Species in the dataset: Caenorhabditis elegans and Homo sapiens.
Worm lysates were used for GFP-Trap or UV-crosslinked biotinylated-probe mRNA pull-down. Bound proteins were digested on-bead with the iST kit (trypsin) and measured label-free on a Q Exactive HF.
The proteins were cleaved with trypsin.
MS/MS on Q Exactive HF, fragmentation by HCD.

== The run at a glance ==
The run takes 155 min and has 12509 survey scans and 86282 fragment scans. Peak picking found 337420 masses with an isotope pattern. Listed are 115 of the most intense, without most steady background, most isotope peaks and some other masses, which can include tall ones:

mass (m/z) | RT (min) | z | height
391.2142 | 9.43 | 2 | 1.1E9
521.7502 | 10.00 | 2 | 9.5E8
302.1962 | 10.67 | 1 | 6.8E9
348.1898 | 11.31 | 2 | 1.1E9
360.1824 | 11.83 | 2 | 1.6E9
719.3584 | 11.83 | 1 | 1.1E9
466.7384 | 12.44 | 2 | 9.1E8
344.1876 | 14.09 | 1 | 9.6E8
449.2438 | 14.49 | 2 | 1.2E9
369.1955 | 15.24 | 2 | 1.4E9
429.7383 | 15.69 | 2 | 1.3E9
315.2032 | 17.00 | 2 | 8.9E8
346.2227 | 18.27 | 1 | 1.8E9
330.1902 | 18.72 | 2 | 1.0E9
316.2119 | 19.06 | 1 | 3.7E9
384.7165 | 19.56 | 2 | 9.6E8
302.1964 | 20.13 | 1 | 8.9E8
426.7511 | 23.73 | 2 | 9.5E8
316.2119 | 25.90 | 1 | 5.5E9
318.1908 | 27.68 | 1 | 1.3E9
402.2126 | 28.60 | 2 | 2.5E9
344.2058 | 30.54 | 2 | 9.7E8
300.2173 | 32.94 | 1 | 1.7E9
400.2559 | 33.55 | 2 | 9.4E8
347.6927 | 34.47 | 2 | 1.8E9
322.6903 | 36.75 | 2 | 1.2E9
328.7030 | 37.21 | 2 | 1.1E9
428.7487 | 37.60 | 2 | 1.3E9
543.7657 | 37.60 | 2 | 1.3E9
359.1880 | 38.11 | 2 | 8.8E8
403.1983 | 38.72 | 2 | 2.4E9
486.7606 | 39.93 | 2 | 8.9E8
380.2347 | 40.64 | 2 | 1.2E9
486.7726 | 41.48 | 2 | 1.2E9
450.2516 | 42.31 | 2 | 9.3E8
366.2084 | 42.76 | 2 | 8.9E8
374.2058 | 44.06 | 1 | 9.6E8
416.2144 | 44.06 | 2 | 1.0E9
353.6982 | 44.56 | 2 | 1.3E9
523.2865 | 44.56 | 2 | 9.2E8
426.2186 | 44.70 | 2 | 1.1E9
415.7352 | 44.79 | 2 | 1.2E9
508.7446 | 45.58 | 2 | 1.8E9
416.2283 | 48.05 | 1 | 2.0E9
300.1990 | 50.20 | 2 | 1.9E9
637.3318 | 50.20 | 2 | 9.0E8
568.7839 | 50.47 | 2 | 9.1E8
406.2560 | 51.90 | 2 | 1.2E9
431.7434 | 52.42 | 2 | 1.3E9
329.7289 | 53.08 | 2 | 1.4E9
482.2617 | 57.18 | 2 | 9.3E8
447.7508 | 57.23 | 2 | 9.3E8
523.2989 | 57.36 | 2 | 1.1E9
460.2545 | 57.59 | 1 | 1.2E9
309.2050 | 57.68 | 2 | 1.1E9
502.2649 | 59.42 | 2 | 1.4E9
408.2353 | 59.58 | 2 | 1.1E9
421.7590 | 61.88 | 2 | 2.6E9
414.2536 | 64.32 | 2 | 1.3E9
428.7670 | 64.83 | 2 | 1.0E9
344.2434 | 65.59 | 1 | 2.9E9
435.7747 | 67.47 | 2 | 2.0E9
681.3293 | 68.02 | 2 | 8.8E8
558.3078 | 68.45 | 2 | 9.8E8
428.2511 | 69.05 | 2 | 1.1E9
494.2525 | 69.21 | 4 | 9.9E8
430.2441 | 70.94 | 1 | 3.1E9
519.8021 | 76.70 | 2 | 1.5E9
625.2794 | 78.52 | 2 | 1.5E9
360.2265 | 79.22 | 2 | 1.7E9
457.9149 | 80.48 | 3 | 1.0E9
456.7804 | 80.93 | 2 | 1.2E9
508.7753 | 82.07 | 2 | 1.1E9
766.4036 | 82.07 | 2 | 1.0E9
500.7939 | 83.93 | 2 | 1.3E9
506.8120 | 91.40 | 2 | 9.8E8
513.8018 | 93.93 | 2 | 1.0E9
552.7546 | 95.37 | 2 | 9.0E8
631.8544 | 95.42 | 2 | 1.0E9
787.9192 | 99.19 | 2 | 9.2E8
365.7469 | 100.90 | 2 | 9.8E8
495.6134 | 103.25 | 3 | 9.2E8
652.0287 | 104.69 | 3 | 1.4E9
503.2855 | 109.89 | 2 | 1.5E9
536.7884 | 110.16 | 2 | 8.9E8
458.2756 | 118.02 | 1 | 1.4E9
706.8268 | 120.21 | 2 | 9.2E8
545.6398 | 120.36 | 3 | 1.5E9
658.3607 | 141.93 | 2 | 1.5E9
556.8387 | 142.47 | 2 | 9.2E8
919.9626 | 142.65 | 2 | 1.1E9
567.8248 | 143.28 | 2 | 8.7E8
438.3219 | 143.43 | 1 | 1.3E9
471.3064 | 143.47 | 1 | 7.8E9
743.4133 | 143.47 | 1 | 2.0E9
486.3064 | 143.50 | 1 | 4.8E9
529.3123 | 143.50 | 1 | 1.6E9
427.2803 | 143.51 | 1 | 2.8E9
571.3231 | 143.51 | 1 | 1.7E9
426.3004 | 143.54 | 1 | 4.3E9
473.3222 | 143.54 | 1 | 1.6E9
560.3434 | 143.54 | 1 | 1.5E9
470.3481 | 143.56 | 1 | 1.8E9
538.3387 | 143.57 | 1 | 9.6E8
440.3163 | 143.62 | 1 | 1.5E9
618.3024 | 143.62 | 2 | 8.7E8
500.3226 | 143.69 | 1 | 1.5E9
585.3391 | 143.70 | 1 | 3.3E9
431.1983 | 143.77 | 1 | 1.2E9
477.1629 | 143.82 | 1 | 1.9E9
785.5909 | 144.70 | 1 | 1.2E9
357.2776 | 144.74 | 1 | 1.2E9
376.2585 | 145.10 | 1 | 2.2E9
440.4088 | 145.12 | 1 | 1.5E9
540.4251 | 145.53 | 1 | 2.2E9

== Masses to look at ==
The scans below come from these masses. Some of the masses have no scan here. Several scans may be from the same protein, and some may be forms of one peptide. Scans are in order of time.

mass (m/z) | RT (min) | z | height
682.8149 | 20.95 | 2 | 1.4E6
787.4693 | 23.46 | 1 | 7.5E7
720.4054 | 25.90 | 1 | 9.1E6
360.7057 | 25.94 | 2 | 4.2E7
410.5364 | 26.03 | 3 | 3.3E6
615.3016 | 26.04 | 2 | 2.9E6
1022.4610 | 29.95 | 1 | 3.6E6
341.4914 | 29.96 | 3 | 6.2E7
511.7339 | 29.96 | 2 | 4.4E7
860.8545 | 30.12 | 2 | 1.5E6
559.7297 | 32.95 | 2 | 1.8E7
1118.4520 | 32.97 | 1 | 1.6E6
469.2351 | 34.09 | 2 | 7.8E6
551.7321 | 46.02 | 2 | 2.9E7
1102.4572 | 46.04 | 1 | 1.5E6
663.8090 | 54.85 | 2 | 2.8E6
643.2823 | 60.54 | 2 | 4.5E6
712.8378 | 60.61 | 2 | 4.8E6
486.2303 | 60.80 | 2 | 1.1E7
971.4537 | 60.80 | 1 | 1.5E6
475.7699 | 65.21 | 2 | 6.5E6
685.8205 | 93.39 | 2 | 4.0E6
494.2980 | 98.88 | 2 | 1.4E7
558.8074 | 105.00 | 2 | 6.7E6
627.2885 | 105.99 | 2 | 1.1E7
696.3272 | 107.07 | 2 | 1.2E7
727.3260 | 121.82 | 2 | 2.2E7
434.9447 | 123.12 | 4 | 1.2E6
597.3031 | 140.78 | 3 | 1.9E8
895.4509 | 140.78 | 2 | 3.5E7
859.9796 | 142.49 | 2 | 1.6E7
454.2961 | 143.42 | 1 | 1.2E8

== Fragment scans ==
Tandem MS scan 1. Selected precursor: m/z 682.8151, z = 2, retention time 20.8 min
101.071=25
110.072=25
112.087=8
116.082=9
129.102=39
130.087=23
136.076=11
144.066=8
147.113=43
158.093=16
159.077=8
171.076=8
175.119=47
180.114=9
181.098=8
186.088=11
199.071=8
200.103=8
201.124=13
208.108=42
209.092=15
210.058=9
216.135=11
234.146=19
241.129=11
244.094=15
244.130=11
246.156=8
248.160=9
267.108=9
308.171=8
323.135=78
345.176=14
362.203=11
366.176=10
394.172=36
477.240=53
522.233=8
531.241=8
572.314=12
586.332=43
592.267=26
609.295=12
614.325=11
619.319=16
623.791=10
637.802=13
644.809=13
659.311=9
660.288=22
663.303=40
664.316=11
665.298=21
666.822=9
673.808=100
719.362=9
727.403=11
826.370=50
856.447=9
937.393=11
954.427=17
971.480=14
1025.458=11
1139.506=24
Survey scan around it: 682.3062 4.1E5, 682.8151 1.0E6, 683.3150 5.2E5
Rank 1: QPNAQYADSQSR [0.99]
Protein: Integrin alpha pat-2 (pat-2, P34446)
Labelled peaks: a1 = 101.071 | imm. R-NH3 = 112.087 | imm. Y = 136.076 | y1-NH3 = 158.093 | y1 = 175.119 | int(NA) = 186.088 | int(AQ) = 200.103 | b2-H2O = 208.108 | b2-NH3 = 209.092 | b3-NH3 = 323.135 | b4-NH3 = 394.172 | y4 = 477.240 | b5-NH3 = 522.233 | y5 = 592.267 | y6 = 663.303 | parent-H2O^2+ = 673.808 | y7 = 826.370 | y8-NH3 = 937.393 | y8 = 954.427 | y9 = 1025.458 | y10 = 1139.506

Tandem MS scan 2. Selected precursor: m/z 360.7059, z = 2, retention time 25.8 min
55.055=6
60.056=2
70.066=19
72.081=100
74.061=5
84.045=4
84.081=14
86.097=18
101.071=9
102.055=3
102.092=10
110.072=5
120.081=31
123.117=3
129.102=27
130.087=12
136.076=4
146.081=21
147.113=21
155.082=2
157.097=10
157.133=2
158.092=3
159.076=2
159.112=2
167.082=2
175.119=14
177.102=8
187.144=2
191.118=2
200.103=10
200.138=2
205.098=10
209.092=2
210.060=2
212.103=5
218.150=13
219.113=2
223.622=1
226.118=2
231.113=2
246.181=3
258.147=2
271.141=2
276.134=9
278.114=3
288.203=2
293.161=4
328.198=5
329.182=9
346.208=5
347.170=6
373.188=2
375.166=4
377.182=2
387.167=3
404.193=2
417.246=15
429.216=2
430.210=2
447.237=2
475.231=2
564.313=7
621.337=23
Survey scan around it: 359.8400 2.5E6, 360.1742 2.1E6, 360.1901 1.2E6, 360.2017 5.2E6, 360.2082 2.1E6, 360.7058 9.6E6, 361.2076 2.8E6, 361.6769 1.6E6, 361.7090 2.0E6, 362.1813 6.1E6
Rank 1: VGFAQAK [0.99]
Protein: Aspartic protease 4 (asp-4, Q21966)
Labelled peaks: imm. V = 72.081 | imm. Q-NH3 = 84.045 | imm. K-NH3 = 84.081 | imm. Q = 101.071 | imm. F = 120.081 | a2 = 129.102 | y1-NH3 = 130.087 | y1 = 147.113 | b2 = 157.097 | int(GF-CO) = 177.102 | int(FA-CO) = 191.118 | int(AQ) = 200.103 | y2-H2O = 200.138 | int(GF) = 205.098 | y2 = 218.150 | int(FA) = 219.113 | int(AQA) = 271.141 | int(GFA) = 276.134 | y3-H2O = 328.198 | y3-NH3 = 329.182 | y3 = 346.208 | int(FAQ) = 347.170 | int(GFAQ) = 404.193 | y4 = 417.246 | y5 = 564.313 | y6 = 621.337

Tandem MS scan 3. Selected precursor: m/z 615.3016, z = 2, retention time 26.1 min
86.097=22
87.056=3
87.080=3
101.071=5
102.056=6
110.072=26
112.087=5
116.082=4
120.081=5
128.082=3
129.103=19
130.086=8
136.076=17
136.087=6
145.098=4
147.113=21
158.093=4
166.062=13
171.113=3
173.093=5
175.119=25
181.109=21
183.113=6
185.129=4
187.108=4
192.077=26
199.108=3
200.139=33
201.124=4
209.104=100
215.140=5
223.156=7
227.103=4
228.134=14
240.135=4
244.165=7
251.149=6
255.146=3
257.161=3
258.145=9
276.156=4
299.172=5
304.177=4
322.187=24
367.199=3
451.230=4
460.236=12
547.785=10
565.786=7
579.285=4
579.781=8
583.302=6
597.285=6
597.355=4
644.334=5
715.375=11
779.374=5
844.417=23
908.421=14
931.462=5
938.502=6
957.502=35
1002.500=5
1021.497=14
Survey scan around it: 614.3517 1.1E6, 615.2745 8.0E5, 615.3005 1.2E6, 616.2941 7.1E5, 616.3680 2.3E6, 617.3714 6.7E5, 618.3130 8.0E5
Rank 1: AHLEAESM[+15.9949]AVR [0.99]
Protein: dolichyl-phosphate beta-glucosyltransferase (algn-5, Q8WSL9)
Labelled peaks: imm. L/I = 86.097 | imm. E = 102.056 | imm. H = 110.072 | imm. R-NH3 = 112.087 | y1-NH3 = 158.093 | int(AV) = 171.113 | y1 = 175.119 | a2 = 181.109 | b2 = 209.104 | int(HL-CO) = 223.156 | int(HL) = 251.149 | y2-NH3 = 257.161 | b3-H2O = 304.177 | b3 = 322.187 | b4 = 451.230 | y10-CH4SO^2+ = 547.785 | y10^2+ = 579.781 | parent-CH4SO^2+ = 583.302 | y6-CH4SO = 644.334 | y7-CH4SO = 715.375 | y7 = 779.374 | y8-CH4SO = 844.417 | y8 = 908.421 | y9-CH4SO = 957.502 | y9 = 1021.497

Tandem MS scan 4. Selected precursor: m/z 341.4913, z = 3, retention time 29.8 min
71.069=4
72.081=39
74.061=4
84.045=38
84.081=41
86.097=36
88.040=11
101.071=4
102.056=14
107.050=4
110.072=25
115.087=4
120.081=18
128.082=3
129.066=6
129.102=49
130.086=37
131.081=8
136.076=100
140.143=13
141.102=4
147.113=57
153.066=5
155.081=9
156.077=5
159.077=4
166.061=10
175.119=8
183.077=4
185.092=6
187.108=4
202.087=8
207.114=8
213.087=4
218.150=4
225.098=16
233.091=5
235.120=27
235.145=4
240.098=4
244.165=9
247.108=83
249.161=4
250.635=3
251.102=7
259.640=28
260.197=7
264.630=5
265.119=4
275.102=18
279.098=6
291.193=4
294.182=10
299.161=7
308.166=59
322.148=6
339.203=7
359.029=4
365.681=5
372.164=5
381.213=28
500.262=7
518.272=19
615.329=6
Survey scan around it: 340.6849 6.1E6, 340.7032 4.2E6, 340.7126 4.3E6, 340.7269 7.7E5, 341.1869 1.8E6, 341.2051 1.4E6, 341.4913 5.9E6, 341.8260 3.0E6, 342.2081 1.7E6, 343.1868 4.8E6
Rank 1: EYDPHSFK [0.99]
Protein: NADH dehydrogenase [ubiquinone] 1 beta subcomplex subunit 4 (nuo-6, Q23098)
Labelled peaks: y1^2+ = 74.061 | imm. E-H2O = 84.045 | imm. K-NH3 = 84.081 | imm. D = 88.040 | a1 = 102.056 | imm. H = 110.072 | imm. F = 120.081 | y1-H2O = 129.102 | y1-NH3 = 130.086 | imm. Y = 136.076 | y1 = 147.113 | int(DP-CO) = 185.092 | int(DP) = 213.087 | int(HS) = 225.098 | int(PH) = 235.120 | y4-H2O^2+ = 250.635 | int(YD-CO) = 251.102 | y4^2+ = 259.640 | a2 = 265.119 | b2-H2O = 275.102 | int(YD) = 279.098 | y2 = 294.182 | y5-H2O^2+ = 299.161 | y5^2+ = 308.166 | int(PHS) = 322.148 | y6^2+ = 365.681 | int(HSF) = 372.164 | y3 = 381.213 | y4-H2O = 500.262 | y4 = 518.272 | y5 = 615.329

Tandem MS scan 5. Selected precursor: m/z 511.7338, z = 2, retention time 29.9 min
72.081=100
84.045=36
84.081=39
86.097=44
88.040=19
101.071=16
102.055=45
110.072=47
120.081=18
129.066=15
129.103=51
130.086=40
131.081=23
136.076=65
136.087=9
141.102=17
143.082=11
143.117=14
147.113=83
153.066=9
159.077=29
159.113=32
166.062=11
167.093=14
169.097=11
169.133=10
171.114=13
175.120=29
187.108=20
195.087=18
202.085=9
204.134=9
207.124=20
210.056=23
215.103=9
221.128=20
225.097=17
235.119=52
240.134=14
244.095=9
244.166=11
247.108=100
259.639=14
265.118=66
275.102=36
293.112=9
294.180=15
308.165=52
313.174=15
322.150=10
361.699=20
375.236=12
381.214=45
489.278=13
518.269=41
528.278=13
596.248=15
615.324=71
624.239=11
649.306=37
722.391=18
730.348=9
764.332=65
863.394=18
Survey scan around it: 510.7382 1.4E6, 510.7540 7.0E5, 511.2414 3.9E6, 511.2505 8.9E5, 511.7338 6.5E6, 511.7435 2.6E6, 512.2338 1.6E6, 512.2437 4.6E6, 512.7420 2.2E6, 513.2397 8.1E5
The same neutral mass as scan 4, at another charge and at about the same time. Recurring here: that scan's y1, y2, y3, y4, y4^2+, y5 and y5^2+.
Rank 1: EYDPHSFK [0.99]
Protein: NADH dehydrogenase [ubiquinone] 1 beta subcomplex subunit 4 (nuo-6, Q23098)
Labelled peaks: imm. E-H2O = 84.045 | imm. K-NH3 = 84.081 | imm. D = 88.040 | a1 = 102.055 | imm. H = 110.072 | imm. F = 120.081 | y1-H2O = 129.103 | y1-NH3 = 130.086 | imm. Y = 136.076 | y1 = 147.113 | y4^2+ = 259.639 | a2 = 265.118 | b2-H2O = 275.102 | b2 = 293.112 | y2 = 294.180 | y5^2+ = 308.165 | int(PHS) = 322.150 | y3 = 381.214 | y4 = 518.269 | y5 = 615.324 | b5-H2O = 624.239 | y6 = 730.348

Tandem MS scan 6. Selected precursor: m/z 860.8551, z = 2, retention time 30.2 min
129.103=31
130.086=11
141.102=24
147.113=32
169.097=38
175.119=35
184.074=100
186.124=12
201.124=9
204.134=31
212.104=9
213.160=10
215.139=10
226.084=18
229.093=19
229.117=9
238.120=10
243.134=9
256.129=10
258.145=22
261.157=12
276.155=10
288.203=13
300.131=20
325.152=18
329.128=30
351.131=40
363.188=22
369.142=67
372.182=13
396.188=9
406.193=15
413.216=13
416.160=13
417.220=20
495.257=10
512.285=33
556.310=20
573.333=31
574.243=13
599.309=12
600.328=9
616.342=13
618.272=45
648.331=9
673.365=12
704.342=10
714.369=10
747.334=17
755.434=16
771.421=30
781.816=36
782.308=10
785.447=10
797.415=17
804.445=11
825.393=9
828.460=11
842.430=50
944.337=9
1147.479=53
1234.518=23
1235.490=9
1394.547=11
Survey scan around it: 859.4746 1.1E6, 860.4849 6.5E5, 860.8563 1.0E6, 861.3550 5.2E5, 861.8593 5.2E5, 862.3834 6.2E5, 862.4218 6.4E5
Rank 1: SAPAC[+57.0215]SPTSDEPDSDGK [0.99]
Protein: Integrin alpha pat-2 (pat-2, P34446)
Labelled peaks: y1-H2O = 129.103 | y1-NH3 = 130.086 | y1 = 147.113 | y2-H2O = 186.124 | y2 = 204.134 | b3-H2O = 238.120 | b3 = 256.129 | int(PAC[+57.0215]) = 329.128 | y4 = 406.193 | int(PAC[+57.0215]S) = 416.160 | y11^2+ = 574.243 | y6 = 618.272 | y15^2+ = 781.816 | y11 = 1147.479 | y12 = 1234.518 | y13 = 1394.547

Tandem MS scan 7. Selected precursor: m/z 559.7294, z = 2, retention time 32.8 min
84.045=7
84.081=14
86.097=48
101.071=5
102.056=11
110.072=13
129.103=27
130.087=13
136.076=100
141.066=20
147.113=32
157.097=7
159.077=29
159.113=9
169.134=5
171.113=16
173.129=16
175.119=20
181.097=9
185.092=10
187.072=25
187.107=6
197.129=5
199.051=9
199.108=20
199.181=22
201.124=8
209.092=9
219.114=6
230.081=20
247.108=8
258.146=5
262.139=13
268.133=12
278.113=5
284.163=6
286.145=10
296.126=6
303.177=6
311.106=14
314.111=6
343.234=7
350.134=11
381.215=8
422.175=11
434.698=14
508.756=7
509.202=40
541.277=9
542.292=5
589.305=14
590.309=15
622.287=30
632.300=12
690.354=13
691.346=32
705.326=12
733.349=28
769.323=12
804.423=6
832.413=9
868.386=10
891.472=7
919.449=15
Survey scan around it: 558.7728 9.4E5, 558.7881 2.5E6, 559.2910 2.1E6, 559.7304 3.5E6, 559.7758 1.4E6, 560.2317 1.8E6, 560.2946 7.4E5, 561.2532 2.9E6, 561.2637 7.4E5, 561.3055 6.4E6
Rank 1: GEYM[+15.9949]ISC[+57.0215]DK [0.99]
Protein: Aspartic protease 4 (asp-4, Q21966)
Labelled peaks: imm. E-H2O = 84.045 | imm. K-NH3 = 84.081 | imm. L/I = 86.097 | imm. E = 102.056 | y1-H2O = 129.103 | y1-NH3 = 130.087 | imm. Y = 136.076 | y1 = 147.113 | a2 = 159.077 | b2 = 187.072 | y2 = 262.139 | b3 = 350.134 | y3 = 422.175 | y4 = 509.202 | y5 = 622.287 | y6-CH4SO = 705.326 | y6 = 769.323 | y7-CH4SO = 868.386

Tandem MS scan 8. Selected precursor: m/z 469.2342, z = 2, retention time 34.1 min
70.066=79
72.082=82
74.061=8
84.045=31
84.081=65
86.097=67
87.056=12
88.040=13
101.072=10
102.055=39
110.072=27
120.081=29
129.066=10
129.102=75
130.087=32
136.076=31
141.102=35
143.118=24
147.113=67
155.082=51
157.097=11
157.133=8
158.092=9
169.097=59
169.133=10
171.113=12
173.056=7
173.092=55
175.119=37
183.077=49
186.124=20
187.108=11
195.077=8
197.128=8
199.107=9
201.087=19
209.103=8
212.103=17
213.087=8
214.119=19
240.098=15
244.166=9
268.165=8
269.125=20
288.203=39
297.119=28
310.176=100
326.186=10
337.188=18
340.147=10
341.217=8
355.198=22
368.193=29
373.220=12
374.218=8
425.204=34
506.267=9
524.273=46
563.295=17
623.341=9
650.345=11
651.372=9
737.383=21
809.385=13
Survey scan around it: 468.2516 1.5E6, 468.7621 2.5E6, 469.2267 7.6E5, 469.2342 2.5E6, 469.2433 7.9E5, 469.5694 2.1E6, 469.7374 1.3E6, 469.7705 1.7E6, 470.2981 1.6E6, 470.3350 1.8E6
Rank 1: EAGGVVDYK [0.99]
Protein: Integrin alpha pat-2 (pat-2, P34446)
Labelled peaks: imm. V = 72.082 | imm. E-H2O = 84.045 | imm. K-NH3 = 84.081 | imm. D = 88.040 | a1 = 102.055 | y1-H2O = 129.102 | y1-NH3 = 130.087 | imm. Y = 136.076 | y1 = 147.113 | a2 = 173.092 | b2-H2O = 183.077 | b2 = 201.087 | int(GGV) = 214.119 | b3-H2O = 240.098 | b4-H2O = 297.119 | y2 = 310.176 | y3 = 425.204 | y4 = 524.273 | y5 = 623.341 | y7 = 737.383

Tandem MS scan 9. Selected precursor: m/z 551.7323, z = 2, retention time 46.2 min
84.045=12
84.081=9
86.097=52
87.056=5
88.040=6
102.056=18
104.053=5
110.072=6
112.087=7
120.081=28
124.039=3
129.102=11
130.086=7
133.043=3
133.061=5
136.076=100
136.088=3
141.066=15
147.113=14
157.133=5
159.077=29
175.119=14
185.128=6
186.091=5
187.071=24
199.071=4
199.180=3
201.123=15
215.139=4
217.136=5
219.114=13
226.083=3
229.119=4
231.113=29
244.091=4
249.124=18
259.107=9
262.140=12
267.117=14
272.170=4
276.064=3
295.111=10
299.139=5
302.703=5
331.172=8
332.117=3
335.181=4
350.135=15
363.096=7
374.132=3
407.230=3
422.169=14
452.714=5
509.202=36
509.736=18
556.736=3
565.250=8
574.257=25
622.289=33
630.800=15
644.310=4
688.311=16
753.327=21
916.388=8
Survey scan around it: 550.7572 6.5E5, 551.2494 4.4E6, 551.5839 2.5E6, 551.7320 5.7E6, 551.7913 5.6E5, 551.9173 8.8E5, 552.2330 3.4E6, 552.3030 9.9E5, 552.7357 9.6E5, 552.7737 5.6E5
Relative to scan 7, this peptide measures about 15.99 Da lighter. Recurring here: scan 7's b2, b3, y1, y2, y3, y4 and y5. Moved by the same mass: that scan's y6 to 753.327.
Rank 1: GEYMISC[+57.0215]DK [0.99]
Protein: Aspartic protease 4 (asp-4, Q21966)
Labelled peaks: imm. E-H2O = 84.045 | imm. K-NH3 = 84.081 | imm. L/I = 86.097 | imm. D = 88.040 | imm. E = 102.056 | imm. M = 104.053 | y1-H2O = 129.102 | y1-NH3 = 130.086 | imm. C(cam) = 133.043 | imm. Y = 136.076 | y1 = 147.113 | a2 = 159.077 | b2 = 187.071 | int(IS) = 201.123 | y2 = 262.140 | int(YM-CO) = 267.117 | int(C[+57.0215]D) = 276.064 | int(YM) = 295.111 | b3 = 350.135 | int(SC[+57.0215]D) = 363.096 | y3 = 422.169 | y4 = 509.202 | y5 = 622.289 | y6 = 753.327 | y7 = 916.388

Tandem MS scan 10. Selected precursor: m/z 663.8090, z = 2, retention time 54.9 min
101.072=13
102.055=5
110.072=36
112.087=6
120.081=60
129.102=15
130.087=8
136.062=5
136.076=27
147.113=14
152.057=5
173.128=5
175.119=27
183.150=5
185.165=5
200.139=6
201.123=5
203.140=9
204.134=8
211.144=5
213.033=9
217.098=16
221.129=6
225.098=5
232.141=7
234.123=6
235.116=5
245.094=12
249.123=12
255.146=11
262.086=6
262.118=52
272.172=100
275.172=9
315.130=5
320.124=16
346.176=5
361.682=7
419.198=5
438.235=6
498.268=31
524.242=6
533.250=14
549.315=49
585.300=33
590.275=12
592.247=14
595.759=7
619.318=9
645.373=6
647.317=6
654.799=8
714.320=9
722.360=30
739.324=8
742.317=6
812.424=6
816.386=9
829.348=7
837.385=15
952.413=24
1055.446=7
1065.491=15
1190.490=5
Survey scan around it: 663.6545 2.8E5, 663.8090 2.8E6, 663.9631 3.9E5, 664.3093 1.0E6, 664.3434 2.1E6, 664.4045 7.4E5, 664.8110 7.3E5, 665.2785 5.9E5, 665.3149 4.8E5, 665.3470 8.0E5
Rank 1: FNLDDHSPEPR [0.99]
Protein: Integrin alpha pat-2 (pat-2, P34446)
Labelled peaks: imm. E = 102.055 | imm. H = 110.072 | imm. R-NH3 = 112.087 | imm. F = 120.081 | y1 = 175.119 | int(HS) = 225.098 | a2 = 234.123 | b2-NH3 = 245.094 | y2-NH3 = 255.146 | b2 = 262.118 | y2 = 272.172 | y6^2+ = 361.682 | y7^2+ = 419.198 | y4 = 498.268 | y9-H2O^2+ = 524.242 | y9^2+ = 533.250 | y5 = 585.300 | y10^2+ = 590.275 | parent-H2O^2+ = 654.799 | a6 = 714.320 | y6 = 722.360 | b6 = 742.317 | b7 = 829.348 | y7 = 837.385 | y8 = 952.413 | b9 = 1055.446 | y9 = 1065.491

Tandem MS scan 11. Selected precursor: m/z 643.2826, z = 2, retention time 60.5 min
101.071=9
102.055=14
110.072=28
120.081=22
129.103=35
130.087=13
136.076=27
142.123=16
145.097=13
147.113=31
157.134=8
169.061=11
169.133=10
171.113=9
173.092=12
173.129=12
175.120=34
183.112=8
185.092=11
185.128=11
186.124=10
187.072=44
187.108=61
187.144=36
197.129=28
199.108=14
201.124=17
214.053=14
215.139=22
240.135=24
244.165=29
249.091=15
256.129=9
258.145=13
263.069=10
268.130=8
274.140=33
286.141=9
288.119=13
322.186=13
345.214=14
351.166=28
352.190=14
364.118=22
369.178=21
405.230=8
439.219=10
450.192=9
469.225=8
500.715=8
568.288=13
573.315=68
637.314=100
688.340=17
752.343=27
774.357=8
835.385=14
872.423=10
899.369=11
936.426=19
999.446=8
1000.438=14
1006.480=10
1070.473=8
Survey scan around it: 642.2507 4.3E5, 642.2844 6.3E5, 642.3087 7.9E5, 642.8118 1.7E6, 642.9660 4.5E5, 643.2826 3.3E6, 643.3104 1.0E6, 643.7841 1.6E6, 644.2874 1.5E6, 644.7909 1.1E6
Rank 1: EGVTM[+15.9949]DPAM[+15.9949]FR [0.99]
Protein: NADH dehydrogenase [ubiquinone] 1 beta subcomplex subunit 4 (nuo-6, Q23098)
Labelled peaks: a1 = 102.055 | imm. F = 120.081 | b2-H2O = 169.061 | y1 = 175.120 | b2 = 187.072 | a3 = 258.145 | b3-H2O = 268.130 | b3 = 286.141 | y2 = 322.186 | int(TM[+15.9949]D) = 364.118 | b4-H2O = 369.178 | y7^2+ = 450.192 | y3 = 469.225 | y8^2+ = 500.715 | y5-CH4SO = 573.315 | y5 = 637.314 | y6-CH4SO = 688.340 | y6 = 752.343 | y7-CH4SO = 835.385 | y7 = 899.369 | y8-CH4SO = 936.426

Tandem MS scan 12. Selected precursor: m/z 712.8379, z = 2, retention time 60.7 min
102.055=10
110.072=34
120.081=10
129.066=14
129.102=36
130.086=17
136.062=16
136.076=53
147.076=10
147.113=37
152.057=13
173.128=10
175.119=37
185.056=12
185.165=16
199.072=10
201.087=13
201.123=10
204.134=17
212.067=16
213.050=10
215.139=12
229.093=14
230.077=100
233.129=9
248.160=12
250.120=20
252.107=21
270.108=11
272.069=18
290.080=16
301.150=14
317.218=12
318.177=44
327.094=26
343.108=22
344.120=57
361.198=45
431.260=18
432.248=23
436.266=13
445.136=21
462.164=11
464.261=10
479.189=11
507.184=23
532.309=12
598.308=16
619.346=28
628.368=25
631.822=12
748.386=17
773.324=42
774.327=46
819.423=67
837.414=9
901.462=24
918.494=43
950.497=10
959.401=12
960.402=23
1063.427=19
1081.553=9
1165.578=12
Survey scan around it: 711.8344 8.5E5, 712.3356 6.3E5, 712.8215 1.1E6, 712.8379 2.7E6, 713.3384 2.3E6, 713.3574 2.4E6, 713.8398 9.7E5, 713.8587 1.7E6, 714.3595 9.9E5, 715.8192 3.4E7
Rank 1: DNNYVAESTLNGK [0.99]
Protein: C-type lectin domain-containing protein (clec-85, Q95XX2)
Labelled peaks: imm. E = 102.055 | y1-H2O = 129.102 | y1-NH3 = 130.086 | imm. Y = 136.076 | y1 = 147.113 | int(AE) = 201.087 | y2 = 204.134 | b2-H2O = 212.067 | b2-NH3 = 213.050 | int(TL) = 215.139 | int(NN) = 229.093 | b2 = 230.077 | y3-NH3 = 301.150 | y3 = 318.177 | b3-NH3 = 327.094 | b3 = 344.120 | y4 = 431.260 | a4 = 479.189 | b4 = 507.184 | y5 = 532.309 | y11^2+ = 598.308 | y6 = 619.346 | y7 = 748.386 | y8 = 819.423 | y9-NH3 = 901.462 | y9 = 918.494 | y10 = 1081.553

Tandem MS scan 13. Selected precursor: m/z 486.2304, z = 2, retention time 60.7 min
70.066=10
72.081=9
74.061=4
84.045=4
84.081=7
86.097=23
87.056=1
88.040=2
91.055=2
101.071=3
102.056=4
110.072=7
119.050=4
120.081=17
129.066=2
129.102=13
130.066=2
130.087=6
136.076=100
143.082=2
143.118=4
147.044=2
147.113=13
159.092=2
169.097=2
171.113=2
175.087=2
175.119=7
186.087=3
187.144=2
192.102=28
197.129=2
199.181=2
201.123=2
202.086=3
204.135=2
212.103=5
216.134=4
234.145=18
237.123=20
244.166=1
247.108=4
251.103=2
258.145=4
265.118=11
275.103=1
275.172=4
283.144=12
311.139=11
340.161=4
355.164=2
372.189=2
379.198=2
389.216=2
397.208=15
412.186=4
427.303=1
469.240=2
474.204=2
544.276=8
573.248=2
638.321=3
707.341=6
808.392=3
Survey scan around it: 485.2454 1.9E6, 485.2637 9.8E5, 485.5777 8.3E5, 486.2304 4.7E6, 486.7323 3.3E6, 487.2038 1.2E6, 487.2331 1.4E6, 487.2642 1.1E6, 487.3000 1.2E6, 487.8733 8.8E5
Rank 1: YTYFYSK [0.95]
Protein: Integrin alpha pat-2 (pat-2, P34446)
Labelled peaks: imm. T = 74.061 | imm. K-NH3 = 84.081 | imm. F = 120.081 | y1-H2O = 129.102 | y1-NH3 = 130.087 | imm. Y = 136.076 | y1 = 147.113 | y2-H2O = 216.134 | y2 = 234.145 | a2 = 237.123 | b2-H2O = 247.108 | int(YS) = 251.103 | b2 = 265.118 | int(YF-CO) = 283.144 | int(YF) = 311.139 | y3-H2O = 379.198 | y3 = 397.208 | int(TYF) = 412.186 | int(YFY) = 474.204 | y4 = 544.276 | y5 = 707.341 | y6 = 808.392

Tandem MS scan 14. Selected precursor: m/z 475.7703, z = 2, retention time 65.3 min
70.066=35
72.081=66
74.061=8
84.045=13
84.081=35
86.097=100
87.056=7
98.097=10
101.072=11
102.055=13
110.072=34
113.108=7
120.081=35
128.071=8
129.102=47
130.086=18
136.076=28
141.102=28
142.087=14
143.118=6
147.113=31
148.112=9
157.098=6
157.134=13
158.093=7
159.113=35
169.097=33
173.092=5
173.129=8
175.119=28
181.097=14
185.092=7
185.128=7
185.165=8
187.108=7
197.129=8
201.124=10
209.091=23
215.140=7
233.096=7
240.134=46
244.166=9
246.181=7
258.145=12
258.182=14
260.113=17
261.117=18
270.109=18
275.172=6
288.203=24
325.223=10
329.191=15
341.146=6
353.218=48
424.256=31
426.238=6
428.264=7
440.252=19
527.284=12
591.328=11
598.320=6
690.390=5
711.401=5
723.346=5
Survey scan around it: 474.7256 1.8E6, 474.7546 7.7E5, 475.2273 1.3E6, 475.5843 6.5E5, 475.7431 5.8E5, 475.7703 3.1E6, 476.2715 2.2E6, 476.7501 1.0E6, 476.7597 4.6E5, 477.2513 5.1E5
Rank 1: KPPTPGPEK [0.30]
Protein: Uncharacterized protein C15orf39 (C15orf39, Q6ZRI6, Homo sapiens), if the peptide is right
Labelled peaks: imm. P = 70.066 | imm. T = 74.061 | imm. E-H2O = 84.045 | imm. K-NH3 = 84.081 | imm. E = 102.055 | y1-H2O = 129.102 | y1-NH3 = 130.086 | y1 = 147.113 | y2-H2O = 258.145 | b7-H2O^2+ = 329.191 | b4 = 424.256 | y5 = 527.284

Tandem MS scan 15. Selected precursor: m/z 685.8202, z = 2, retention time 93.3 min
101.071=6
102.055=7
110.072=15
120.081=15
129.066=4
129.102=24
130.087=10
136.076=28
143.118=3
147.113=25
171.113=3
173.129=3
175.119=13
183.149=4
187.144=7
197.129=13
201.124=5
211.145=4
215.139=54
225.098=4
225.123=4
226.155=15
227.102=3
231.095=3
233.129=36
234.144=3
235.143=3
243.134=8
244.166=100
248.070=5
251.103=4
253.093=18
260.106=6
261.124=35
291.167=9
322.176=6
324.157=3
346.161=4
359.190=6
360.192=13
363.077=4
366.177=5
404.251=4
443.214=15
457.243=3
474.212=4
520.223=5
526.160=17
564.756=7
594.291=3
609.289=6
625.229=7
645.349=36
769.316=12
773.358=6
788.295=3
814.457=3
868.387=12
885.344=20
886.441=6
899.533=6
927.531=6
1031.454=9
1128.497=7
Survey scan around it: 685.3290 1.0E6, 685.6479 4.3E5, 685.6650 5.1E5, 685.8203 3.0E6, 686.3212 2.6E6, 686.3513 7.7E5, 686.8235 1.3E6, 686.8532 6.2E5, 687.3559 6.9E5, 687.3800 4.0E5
Rank 1: ELPYVC[+57.0215]SYDPK [0.99]
Protein: C-type lectin domain-containing protein (clec-85, Q95XX2)
Labelled peaks: a1 = 102.055 | y1-H2O = 129.102 | y1-NH3 = 130.087 | imm. Y = 136.076 | y1 = 147.113 | int(LP-CO) = 183.149 | int(LP) = 211.145 | a2 = 215.139 | b2-H2O = 225.123 | y2-H2O = 226.155 | int(PY-CO) = 233.129 | b2 = 243.134 | y2 = 244.166 | int(C[+57.0215]S) = 248.070 | int(SY) = 251.103 | int(VC[+57.0215]) = 260.106 | int(PY) = 261.124 | b3-H2O = 322.176 | y3 = 359.190 | int(PYV) = 360.192 | int(PYVC[+57.0215]) = 520.223 | int(C[+57.0215]SYD) = 526.160 | y9^2+ = 564.756 | y5 = 609.289 | y6 = 769.316 | y7 = 868.387 | y8 = 1031.454 | y9 = 1128.497

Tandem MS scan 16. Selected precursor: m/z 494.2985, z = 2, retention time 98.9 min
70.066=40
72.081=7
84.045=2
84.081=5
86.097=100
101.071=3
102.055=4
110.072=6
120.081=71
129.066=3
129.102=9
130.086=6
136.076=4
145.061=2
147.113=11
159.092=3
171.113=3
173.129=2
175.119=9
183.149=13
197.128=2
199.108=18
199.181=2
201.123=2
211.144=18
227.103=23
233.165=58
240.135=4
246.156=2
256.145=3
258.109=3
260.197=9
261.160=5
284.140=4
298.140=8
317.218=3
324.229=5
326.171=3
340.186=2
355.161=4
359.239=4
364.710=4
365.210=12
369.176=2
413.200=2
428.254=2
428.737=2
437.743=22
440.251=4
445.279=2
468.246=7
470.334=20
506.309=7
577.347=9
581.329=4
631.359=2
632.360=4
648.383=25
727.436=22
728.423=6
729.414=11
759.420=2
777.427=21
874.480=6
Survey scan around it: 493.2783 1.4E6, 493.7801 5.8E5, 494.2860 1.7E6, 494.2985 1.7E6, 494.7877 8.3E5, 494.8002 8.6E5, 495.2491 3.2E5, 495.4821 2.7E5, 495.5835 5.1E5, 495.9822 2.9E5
Rank 1: FIGAEPLIK [0.35]
Protein: Aspartic protease 4 (asp-4, Q21966), if the peptide is right
Labelled peaks: imm. P = 70.066 | imm. E-H2O = 84.045 | imm. K-NH3 = 84.081 | imm. L/I = 86.097 | int(GA-CO) = 101.071 | imm. E = 102.055 | imm. F = 120.081 | int(GA) = 129.066 | y1-H2O = 129.102 | y1-NH3 = 130.086 | y1 = 147.113 | int(IG) = 171.113 | int(PL-CO) = 183.149 | int(EP-CO) = 199.108 | int(PL) = 211.144 | int(EP) = 227.103 | a2 = 233.165 | int(GAE) = 258.109 | y2 = 260.197 | b2 = 261.160 | int(AEP) = 298.140 | int(PLI) = 324.229 | int(EPL) = 340.186 | int(GAEP) = 355.161 | y4 = 470.334 | y7 = 727.436

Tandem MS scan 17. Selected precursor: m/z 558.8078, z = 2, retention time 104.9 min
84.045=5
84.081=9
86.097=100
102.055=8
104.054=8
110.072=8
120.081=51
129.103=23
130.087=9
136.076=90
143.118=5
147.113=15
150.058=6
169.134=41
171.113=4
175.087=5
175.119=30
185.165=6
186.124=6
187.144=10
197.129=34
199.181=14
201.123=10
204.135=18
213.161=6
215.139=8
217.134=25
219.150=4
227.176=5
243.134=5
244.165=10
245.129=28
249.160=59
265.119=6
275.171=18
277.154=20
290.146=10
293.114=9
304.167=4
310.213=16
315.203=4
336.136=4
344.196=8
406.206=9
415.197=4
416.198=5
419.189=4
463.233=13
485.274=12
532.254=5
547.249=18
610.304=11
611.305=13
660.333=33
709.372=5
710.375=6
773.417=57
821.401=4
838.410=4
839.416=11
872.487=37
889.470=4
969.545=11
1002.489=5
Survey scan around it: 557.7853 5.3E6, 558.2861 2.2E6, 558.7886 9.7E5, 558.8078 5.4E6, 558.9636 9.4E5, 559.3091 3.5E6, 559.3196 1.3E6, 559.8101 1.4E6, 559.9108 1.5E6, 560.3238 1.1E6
Rank 1: FPVLLQEDR [0.99]
Protein: dolichyl-phosphate beta-glucosyltransferase (algn-5, Q8WSL9)
Labelled peaks: imm. E-H2O = 84.045 | imm. L/I = 86.097 | imm. E = 102.055 | imm. F = 120.081 | int(PV-CO) = 169.134 | y1 = 175.119 | int(VL-CO) = 185.165 | int(PV) = 197.129 | int(LL-CO) = 199.181 | int(VL) = 213.161 | a2 = 217.134 | int(LL) = 227.176 | b2 = 245.129 | y4-H2O^2+ = 265.119 | y2 = 290.146 | int(PVL) = 310.213 | b3 = 344.196 | y3 = 419.189 | y8^2+ = 485.274 | y4 = 547.249 | y5 = 660.333 | y6 = 773.417 | y7 = 872.487 | y8 = 969.545
Further peaks fit a co-eluting peptide: LYEVFGMAGK, charge 2, m/z 557.78; its peaks: y1 = 147.113 | y2 = 204.135 | y3 = 275.171 | b2 = 277.154 | y5 = 463.233 | y6 = 610.304 | y7 = 709.372 | y8 = 838.410

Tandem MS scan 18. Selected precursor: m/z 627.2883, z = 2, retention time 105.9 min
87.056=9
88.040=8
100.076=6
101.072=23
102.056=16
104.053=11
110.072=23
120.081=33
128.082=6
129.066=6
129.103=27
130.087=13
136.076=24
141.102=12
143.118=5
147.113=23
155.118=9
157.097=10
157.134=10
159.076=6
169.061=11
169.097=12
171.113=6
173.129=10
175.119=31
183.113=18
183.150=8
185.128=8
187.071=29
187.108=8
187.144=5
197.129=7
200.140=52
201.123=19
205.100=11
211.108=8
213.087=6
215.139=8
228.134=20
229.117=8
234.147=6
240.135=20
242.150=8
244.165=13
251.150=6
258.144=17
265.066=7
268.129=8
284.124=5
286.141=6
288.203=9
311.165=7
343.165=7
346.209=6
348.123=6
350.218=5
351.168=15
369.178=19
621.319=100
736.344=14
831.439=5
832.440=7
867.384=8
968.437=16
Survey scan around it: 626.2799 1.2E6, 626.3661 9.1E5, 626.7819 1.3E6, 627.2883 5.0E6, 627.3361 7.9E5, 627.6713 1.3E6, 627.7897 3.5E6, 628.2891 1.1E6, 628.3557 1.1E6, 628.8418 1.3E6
Against scan 11, this peptide measures about 31.99 Da lighter. Recurring here: scan 11's b2, b3 and y1. Shifted by that mass: scan 11's y7 to 867.384.
Rank 1: EGVTMDPAMFR [0.99]
Protein: NADH dehydrogenase [ubiquinone] 1 beta subcomplex subunit 4 (nuo-6, Q23098)
Labelled peaks: imm. D = 88.040 | a1 = 102.056 | imm. M = 104.053 | imm. F = 120.081 | a2 = 159.076 | b2-H2O = 169.061 | y1 = 175.119 | b2 = 187.071 | a3 = 258.144 | b3-H2O = 268.129 | int(DPA) = 284.124 | b3 = 286.141 | y5^2+ = 311.165 | int(TMD) = 348.123 | b4-H2O = 369.178 | y5 = 621.319 | y6 = 736.344 | y7 = 867.384 | y8 = 968.437

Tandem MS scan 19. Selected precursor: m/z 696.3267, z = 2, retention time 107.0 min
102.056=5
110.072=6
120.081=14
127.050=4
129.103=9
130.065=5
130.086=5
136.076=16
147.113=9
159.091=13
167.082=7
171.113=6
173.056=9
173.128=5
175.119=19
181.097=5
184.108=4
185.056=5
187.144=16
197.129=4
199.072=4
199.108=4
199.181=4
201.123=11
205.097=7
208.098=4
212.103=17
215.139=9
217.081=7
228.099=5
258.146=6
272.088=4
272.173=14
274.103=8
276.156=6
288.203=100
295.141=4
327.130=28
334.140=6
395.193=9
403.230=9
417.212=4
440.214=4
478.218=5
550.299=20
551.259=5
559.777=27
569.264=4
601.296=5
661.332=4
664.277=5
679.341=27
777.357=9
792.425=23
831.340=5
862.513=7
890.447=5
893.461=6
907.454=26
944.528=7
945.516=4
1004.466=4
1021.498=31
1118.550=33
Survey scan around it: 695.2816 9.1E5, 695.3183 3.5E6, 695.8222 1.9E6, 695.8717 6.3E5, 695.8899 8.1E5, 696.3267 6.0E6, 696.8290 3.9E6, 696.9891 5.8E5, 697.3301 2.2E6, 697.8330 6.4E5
Rank 1: GDTPNDLEFDLR [0.99]
Protein: Integrin alpha pat-2 (pat-2, P34446)
Labelled peaks: imm. E = 102.056 | imm. F = 120.081 | int(TP-CO) = 171.113 | b2 = 173.056 | y1 = 175.119 | int(TP-H2O) = 181.097 | int(PN-CO) = 184.108 | int(DT-H2O) = 199.072 | int(TP) = 199.108 | int(PN) = 212.103 | int(DT) = 217.081 | b3 = 274.103 | y2 = 288.203 | int(PND) = 327.130 | y3 = 403.230 | int(PNDL) = 440.214 | y4 = 550.299 | y9-NH3^2+ = 551.259 | y9^2+ = 559.777 | y10-H2O^2+ = 601.296 | y5-H2O = 661.332 | y5 = 679.341 | y6 = 792.425 | y7 = 907.454 | y8-NH3 = 1004.466 | y8 = 1021.498 | y9 = 1118.550

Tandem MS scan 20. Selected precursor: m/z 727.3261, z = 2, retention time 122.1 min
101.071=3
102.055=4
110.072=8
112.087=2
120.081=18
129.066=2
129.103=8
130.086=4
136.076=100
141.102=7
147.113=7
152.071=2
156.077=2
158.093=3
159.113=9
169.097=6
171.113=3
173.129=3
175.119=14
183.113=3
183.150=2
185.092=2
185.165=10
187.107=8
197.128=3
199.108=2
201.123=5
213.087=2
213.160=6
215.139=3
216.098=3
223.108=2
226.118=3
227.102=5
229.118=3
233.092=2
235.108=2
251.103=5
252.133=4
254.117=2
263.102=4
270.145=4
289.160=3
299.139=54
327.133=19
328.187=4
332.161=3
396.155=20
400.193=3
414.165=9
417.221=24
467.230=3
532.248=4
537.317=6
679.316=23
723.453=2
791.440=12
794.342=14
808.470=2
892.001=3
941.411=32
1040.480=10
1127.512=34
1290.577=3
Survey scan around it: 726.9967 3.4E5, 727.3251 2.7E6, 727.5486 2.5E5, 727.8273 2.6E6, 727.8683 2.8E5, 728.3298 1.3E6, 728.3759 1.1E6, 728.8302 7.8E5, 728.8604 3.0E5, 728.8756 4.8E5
Rank 1: YYSVFDFDQNR [0.99]
Protein: Aspartic protease 4 (asp-4, Q21966)
Labelled peaks: imm. Q = 101.071 | imm. R-NH3 = 112.087 | imm. F = 120.081 | imm. Y = 136.076 | y1-NH3 = 158.093 | int(SV-CO) = 159.113 | int(SV-H2O) = 169.097 | y1 = 175.119 | int(SV) = 187.107 | int(YS-CO) = 223.108 | int(YS-H2O) = 233.092 | int(FD-CO) = 235.108 | int(YS) = 251.103 | int(FD) = 263.102 | y2 = 289.160 | a2 = 299.139 | b2 = 327.133 | b3-H2O = 396.155 | y3-NH3 = 400.193 | b3 = 414.165 | y3 = 417.221 | y4 = 532.248 | y5 = 679.316 | y6 = 794.342 | y7 = 941.411 | y8 = 1040.480 | y9 = 1127.512 | y10 = 1290.577

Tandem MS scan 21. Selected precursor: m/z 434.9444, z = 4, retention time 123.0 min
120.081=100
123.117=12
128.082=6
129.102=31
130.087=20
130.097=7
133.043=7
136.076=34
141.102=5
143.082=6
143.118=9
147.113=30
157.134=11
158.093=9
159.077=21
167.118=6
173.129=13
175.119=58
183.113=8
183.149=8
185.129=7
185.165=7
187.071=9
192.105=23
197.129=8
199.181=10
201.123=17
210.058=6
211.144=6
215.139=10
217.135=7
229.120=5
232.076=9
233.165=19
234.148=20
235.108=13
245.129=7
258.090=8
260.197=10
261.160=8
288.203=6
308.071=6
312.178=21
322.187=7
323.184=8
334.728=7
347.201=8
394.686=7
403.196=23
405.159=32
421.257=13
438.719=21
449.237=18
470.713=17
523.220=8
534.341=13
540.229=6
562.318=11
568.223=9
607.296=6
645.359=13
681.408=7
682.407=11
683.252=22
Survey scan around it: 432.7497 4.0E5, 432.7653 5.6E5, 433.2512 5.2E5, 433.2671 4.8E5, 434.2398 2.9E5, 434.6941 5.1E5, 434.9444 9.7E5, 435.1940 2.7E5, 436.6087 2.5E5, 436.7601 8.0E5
Rank 1: C[+57.0215]PFYDIAC[+57.0215]M[+15.9949]LHHR as its M+1 isotope [0.99]
Protein: Aspartic protease 4 (asp-4, Q21966)
Labelled peaks: imm. F = 120.081 | a1 = 133.043 | imm. Y = 136.076 | y1-NH3 = 158.093 | y1 = 175.119 | b2 = 258.090 | y2 = 312.178 | y12^4+ = 394.686 | b3 = 405.159 | y7-CH4SO^2+ = 438.719 | y3 = 449.237 | y7^2+ = 470.713 | int(PFYD) = 523.220 | a4 = 540.229 | y4 = 562.318 | b4 = 568.223 | y5-CH4SO = 645.359 | b5 = 683.252

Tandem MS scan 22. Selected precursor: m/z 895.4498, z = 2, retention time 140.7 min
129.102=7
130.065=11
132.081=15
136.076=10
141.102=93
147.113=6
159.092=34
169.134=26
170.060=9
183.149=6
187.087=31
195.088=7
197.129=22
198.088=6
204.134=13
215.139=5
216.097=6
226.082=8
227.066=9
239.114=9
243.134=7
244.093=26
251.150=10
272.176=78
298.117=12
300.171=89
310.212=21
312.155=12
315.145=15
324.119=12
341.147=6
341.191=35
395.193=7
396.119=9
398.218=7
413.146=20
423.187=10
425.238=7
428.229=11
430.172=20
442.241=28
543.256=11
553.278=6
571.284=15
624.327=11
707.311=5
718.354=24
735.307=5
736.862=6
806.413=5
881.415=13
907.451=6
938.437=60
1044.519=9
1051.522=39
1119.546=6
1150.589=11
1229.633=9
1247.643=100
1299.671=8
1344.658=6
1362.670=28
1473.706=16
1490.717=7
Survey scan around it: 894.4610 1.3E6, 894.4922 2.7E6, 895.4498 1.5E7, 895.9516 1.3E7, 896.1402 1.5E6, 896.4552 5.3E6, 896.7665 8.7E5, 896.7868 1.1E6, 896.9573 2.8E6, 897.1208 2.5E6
Rank 1: LWQDPVLGYFETHGK [0.99]
Protein: NADH dehydrogenase [ubiquinone] 1 beta subcomplex subunit 4 (nuo-6, Q23098)
Labelled peaks: y1-H2O = 129.102 | imm. Y = 136.076 | y1 = 147.113 | imm. W = 159.092 | int(PV-CO) = 169.134 | int(HG) = 195.088 | int(PV) = 197.129 | y2 = 204.134 | int(QD-CO) = 216.097 | int(TH) = 239.114 | int(QD) = 244.093 | a2 = 272.176 | b2 = 300.171 | int(PVL) = 310.212 | int(DPV) = 312.155 | int(WQ) = 315.145 | int(QDP) = 341.147 | y3 = 341.191 | int(DPVL) = 425.238 | b3 = 428.229 | int(WQD) = 430.172 | y4 = 442.241 | b4 = 543.256 | y5-H2O = 553.278 | y5 = 571.284 | y11^2+ = 624.327 | y6 = 718.354 | y13-H2O^2+ = 736.862 | y7 = 881.415 | y8 = 938.437 | y9 = 1051.522 | y10 = 1150.589 | y11-H2O = 1229.633 | y11 = 1247.643 | y12-H2O = 1344.658 | y12 = 1362.670 | y13-NH3 = 1473.706 | y13 = 1490.717

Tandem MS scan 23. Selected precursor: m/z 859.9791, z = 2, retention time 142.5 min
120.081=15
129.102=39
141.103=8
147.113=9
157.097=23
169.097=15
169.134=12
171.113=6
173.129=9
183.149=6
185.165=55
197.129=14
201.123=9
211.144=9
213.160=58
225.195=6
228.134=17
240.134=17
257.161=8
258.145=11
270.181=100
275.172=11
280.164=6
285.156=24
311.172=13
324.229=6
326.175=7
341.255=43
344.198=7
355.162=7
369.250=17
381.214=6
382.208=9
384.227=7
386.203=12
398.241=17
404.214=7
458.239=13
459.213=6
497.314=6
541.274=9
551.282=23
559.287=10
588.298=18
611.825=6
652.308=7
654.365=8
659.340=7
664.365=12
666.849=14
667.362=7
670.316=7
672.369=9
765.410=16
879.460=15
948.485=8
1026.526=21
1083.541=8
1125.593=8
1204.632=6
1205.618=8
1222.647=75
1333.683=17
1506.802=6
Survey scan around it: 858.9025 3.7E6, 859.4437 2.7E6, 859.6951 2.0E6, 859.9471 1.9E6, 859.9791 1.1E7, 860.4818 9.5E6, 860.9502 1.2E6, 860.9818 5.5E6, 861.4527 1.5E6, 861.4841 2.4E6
Rank 1: VLGVQPVFNTLFEQK [0.99]
Protein: Aspartic protease 4 (asp-4, Q21966)
Labelled peaks: imm. F = 120.081 | y1-H2O = 129.102 | y1 = 147.113 | int(GV) = 157.097 | int(PV-CO) = 169.134 | int(LG) = 171.113 | a2 = 185.165 | int(PV) = 197.129 | b2 = 213.160 | int(VQ) = 228.134 | y2-H2O = 257.161 | y2-NH3 = 258.145 | b3 = 270.181 | y2 = 275.172 | int(GVQ) = 285.156 | a4 = 341.255 | int(PVF) = 344.198 | b4 = 369.250 | int(GVQP) = 382.208 | y3-H2O = 386.203 | int(LGVQ) = 398.241 | y3 = 404.214 | int(PVFN) = 458.239 | y4 = 551.282 | int(PVFNT) = 559.287 | y10^2+ = 611.825 | y5 = 664.365 | y11-H2O^2+ = 666.849 | int(PVFNTL) = 672.369 | y6 = 765.410 | y7 = 879.460 | y8 = 1026.526 | y9 = 1125.593 | y10-H2O = 1204.632 | y10-NH3 = 1205.618 | y10 = 1222.647 | y11-NH3 = 1333.683 | y13 = 1506.802

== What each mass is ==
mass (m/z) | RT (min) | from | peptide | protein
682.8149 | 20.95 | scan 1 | QPNAQYADSQSR | pat-2
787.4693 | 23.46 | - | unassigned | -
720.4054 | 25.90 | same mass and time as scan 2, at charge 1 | VGFAQAK | asp-4
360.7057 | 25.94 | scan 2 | VGFAQAK | asp-4
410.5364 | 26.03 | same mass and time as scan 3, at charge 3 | AHLEAESM[+15.9949]AVR | algn-5
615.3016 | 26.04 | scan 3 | AHLEAESM[+15.9949]AVR | algn-5
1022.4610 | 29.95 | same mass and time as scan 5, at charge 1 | EYDPHSFK | nuo-6
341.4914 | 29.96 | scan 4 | EYDPHSFK | nuo-6
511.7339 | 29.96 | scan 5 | EYDPHSFK | nuo-6
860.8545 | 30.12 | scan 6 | SAPAC[+57.0215]SPTSDEPDSDGK | pat-2
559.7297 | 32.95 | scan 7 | GEYM[+15.9949]ISC[+57.0215]DK | asp-4
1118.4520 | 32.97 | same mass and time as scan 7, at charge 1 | GEYM[+15.9949]ISC[+57.0215]DK | asp-4
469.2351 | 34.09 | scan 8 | EAGGVVDYK | pat-2
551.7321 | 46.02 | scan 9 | GEYMISC[+57.0215]DK | asp-4
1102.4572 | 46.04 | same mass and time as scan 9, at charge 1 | GEYMISC[+57.0215]DK | asp-4
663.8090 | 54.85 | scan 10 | FNLDDHSPEPR | pat-2
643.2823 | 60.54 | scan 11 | EGVTM[+15.9949]DPAM[+15.9949]FR | nuo-6
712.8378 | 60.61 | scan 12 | DNNYVAESTLNGK | clec-85
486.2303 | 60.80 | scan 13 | YTYFYSK | pat-2
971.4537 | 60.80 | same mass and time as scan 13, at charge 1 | YTYFYSK | pat-2
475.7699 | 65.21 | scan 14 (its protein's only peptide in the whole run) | KPPTPGPEK (only a guess) | C15orf39, if the peptide is right (rests on one peptide)
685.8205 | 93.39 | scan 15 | ELPYVC[+57.0215]SYDPK | clec-85
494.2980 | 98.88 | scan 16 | FIGAEPLIK (only a guess) | asp-4, if the peptide is right
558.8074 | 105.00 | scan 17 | FPVLLQEDR | algn-5
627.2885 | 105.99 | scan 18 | EGVTMDPAMFR | nuo-6
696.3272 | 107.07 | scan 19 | GDTPNDLEFDLR | pat-2
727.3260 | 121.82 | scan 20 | YYSVFDFDQNR | asp-4
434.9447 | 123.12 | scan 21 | C[+57.0215]PFYDIAC[+57.0215]M[+15.9949]LHHR as its M+1 isotope | asp-4
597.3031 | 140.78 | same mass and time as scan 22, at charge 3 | LWQDPVLGYFETHGK | nuo-6
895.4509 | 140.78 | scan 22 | LWQDPVLGYFETHGK | nuo-6
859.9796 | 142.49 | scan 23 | VLGVQPVFNTLFEQK | asp-4
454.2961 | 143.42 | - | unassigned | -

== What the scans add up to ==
- Scans 1, 6, 8, 10, 13 and 19: 6 peptides of Integrin alpha pat-2 (pat-2, P34446). These scans cover residues 143-149, 521-543, 717-733, 1051-1059 and 1199-1210 of its 1226 residues.
- Scans 2, 7, 9, 20, 21 and 23: 5 peptides of Aspartic protease 4 (asp-4, Q21966). These scans cover residues 125-137, 212-226, 326-334 and 396-413 of its 444 residues. Scan 16 may belong here too.
- Scans 3 and 17: 2 peptides of dolichyl-phosphate beta-glucosyltransferase (algn-5, Q8WSL9). These scans cover residues 62-70 and 216-226 of its 339 residues.
- Scans 4, 5, 11, 18 and 22: 3 peptides of NADH dehydrogenase [ubiquinone] 1 beta subcomplex subunit 4 (nuo-6, Q23098). These scans cover residues 21-35, 72-79 and 82-92 of its 172 residues.
- Scans 12 and 15: 2 peptides of C-type lectin domain-containing protein (clec-85, Q95XX2). These scans cover residues 112-124 and 133-143 of its 280 residues.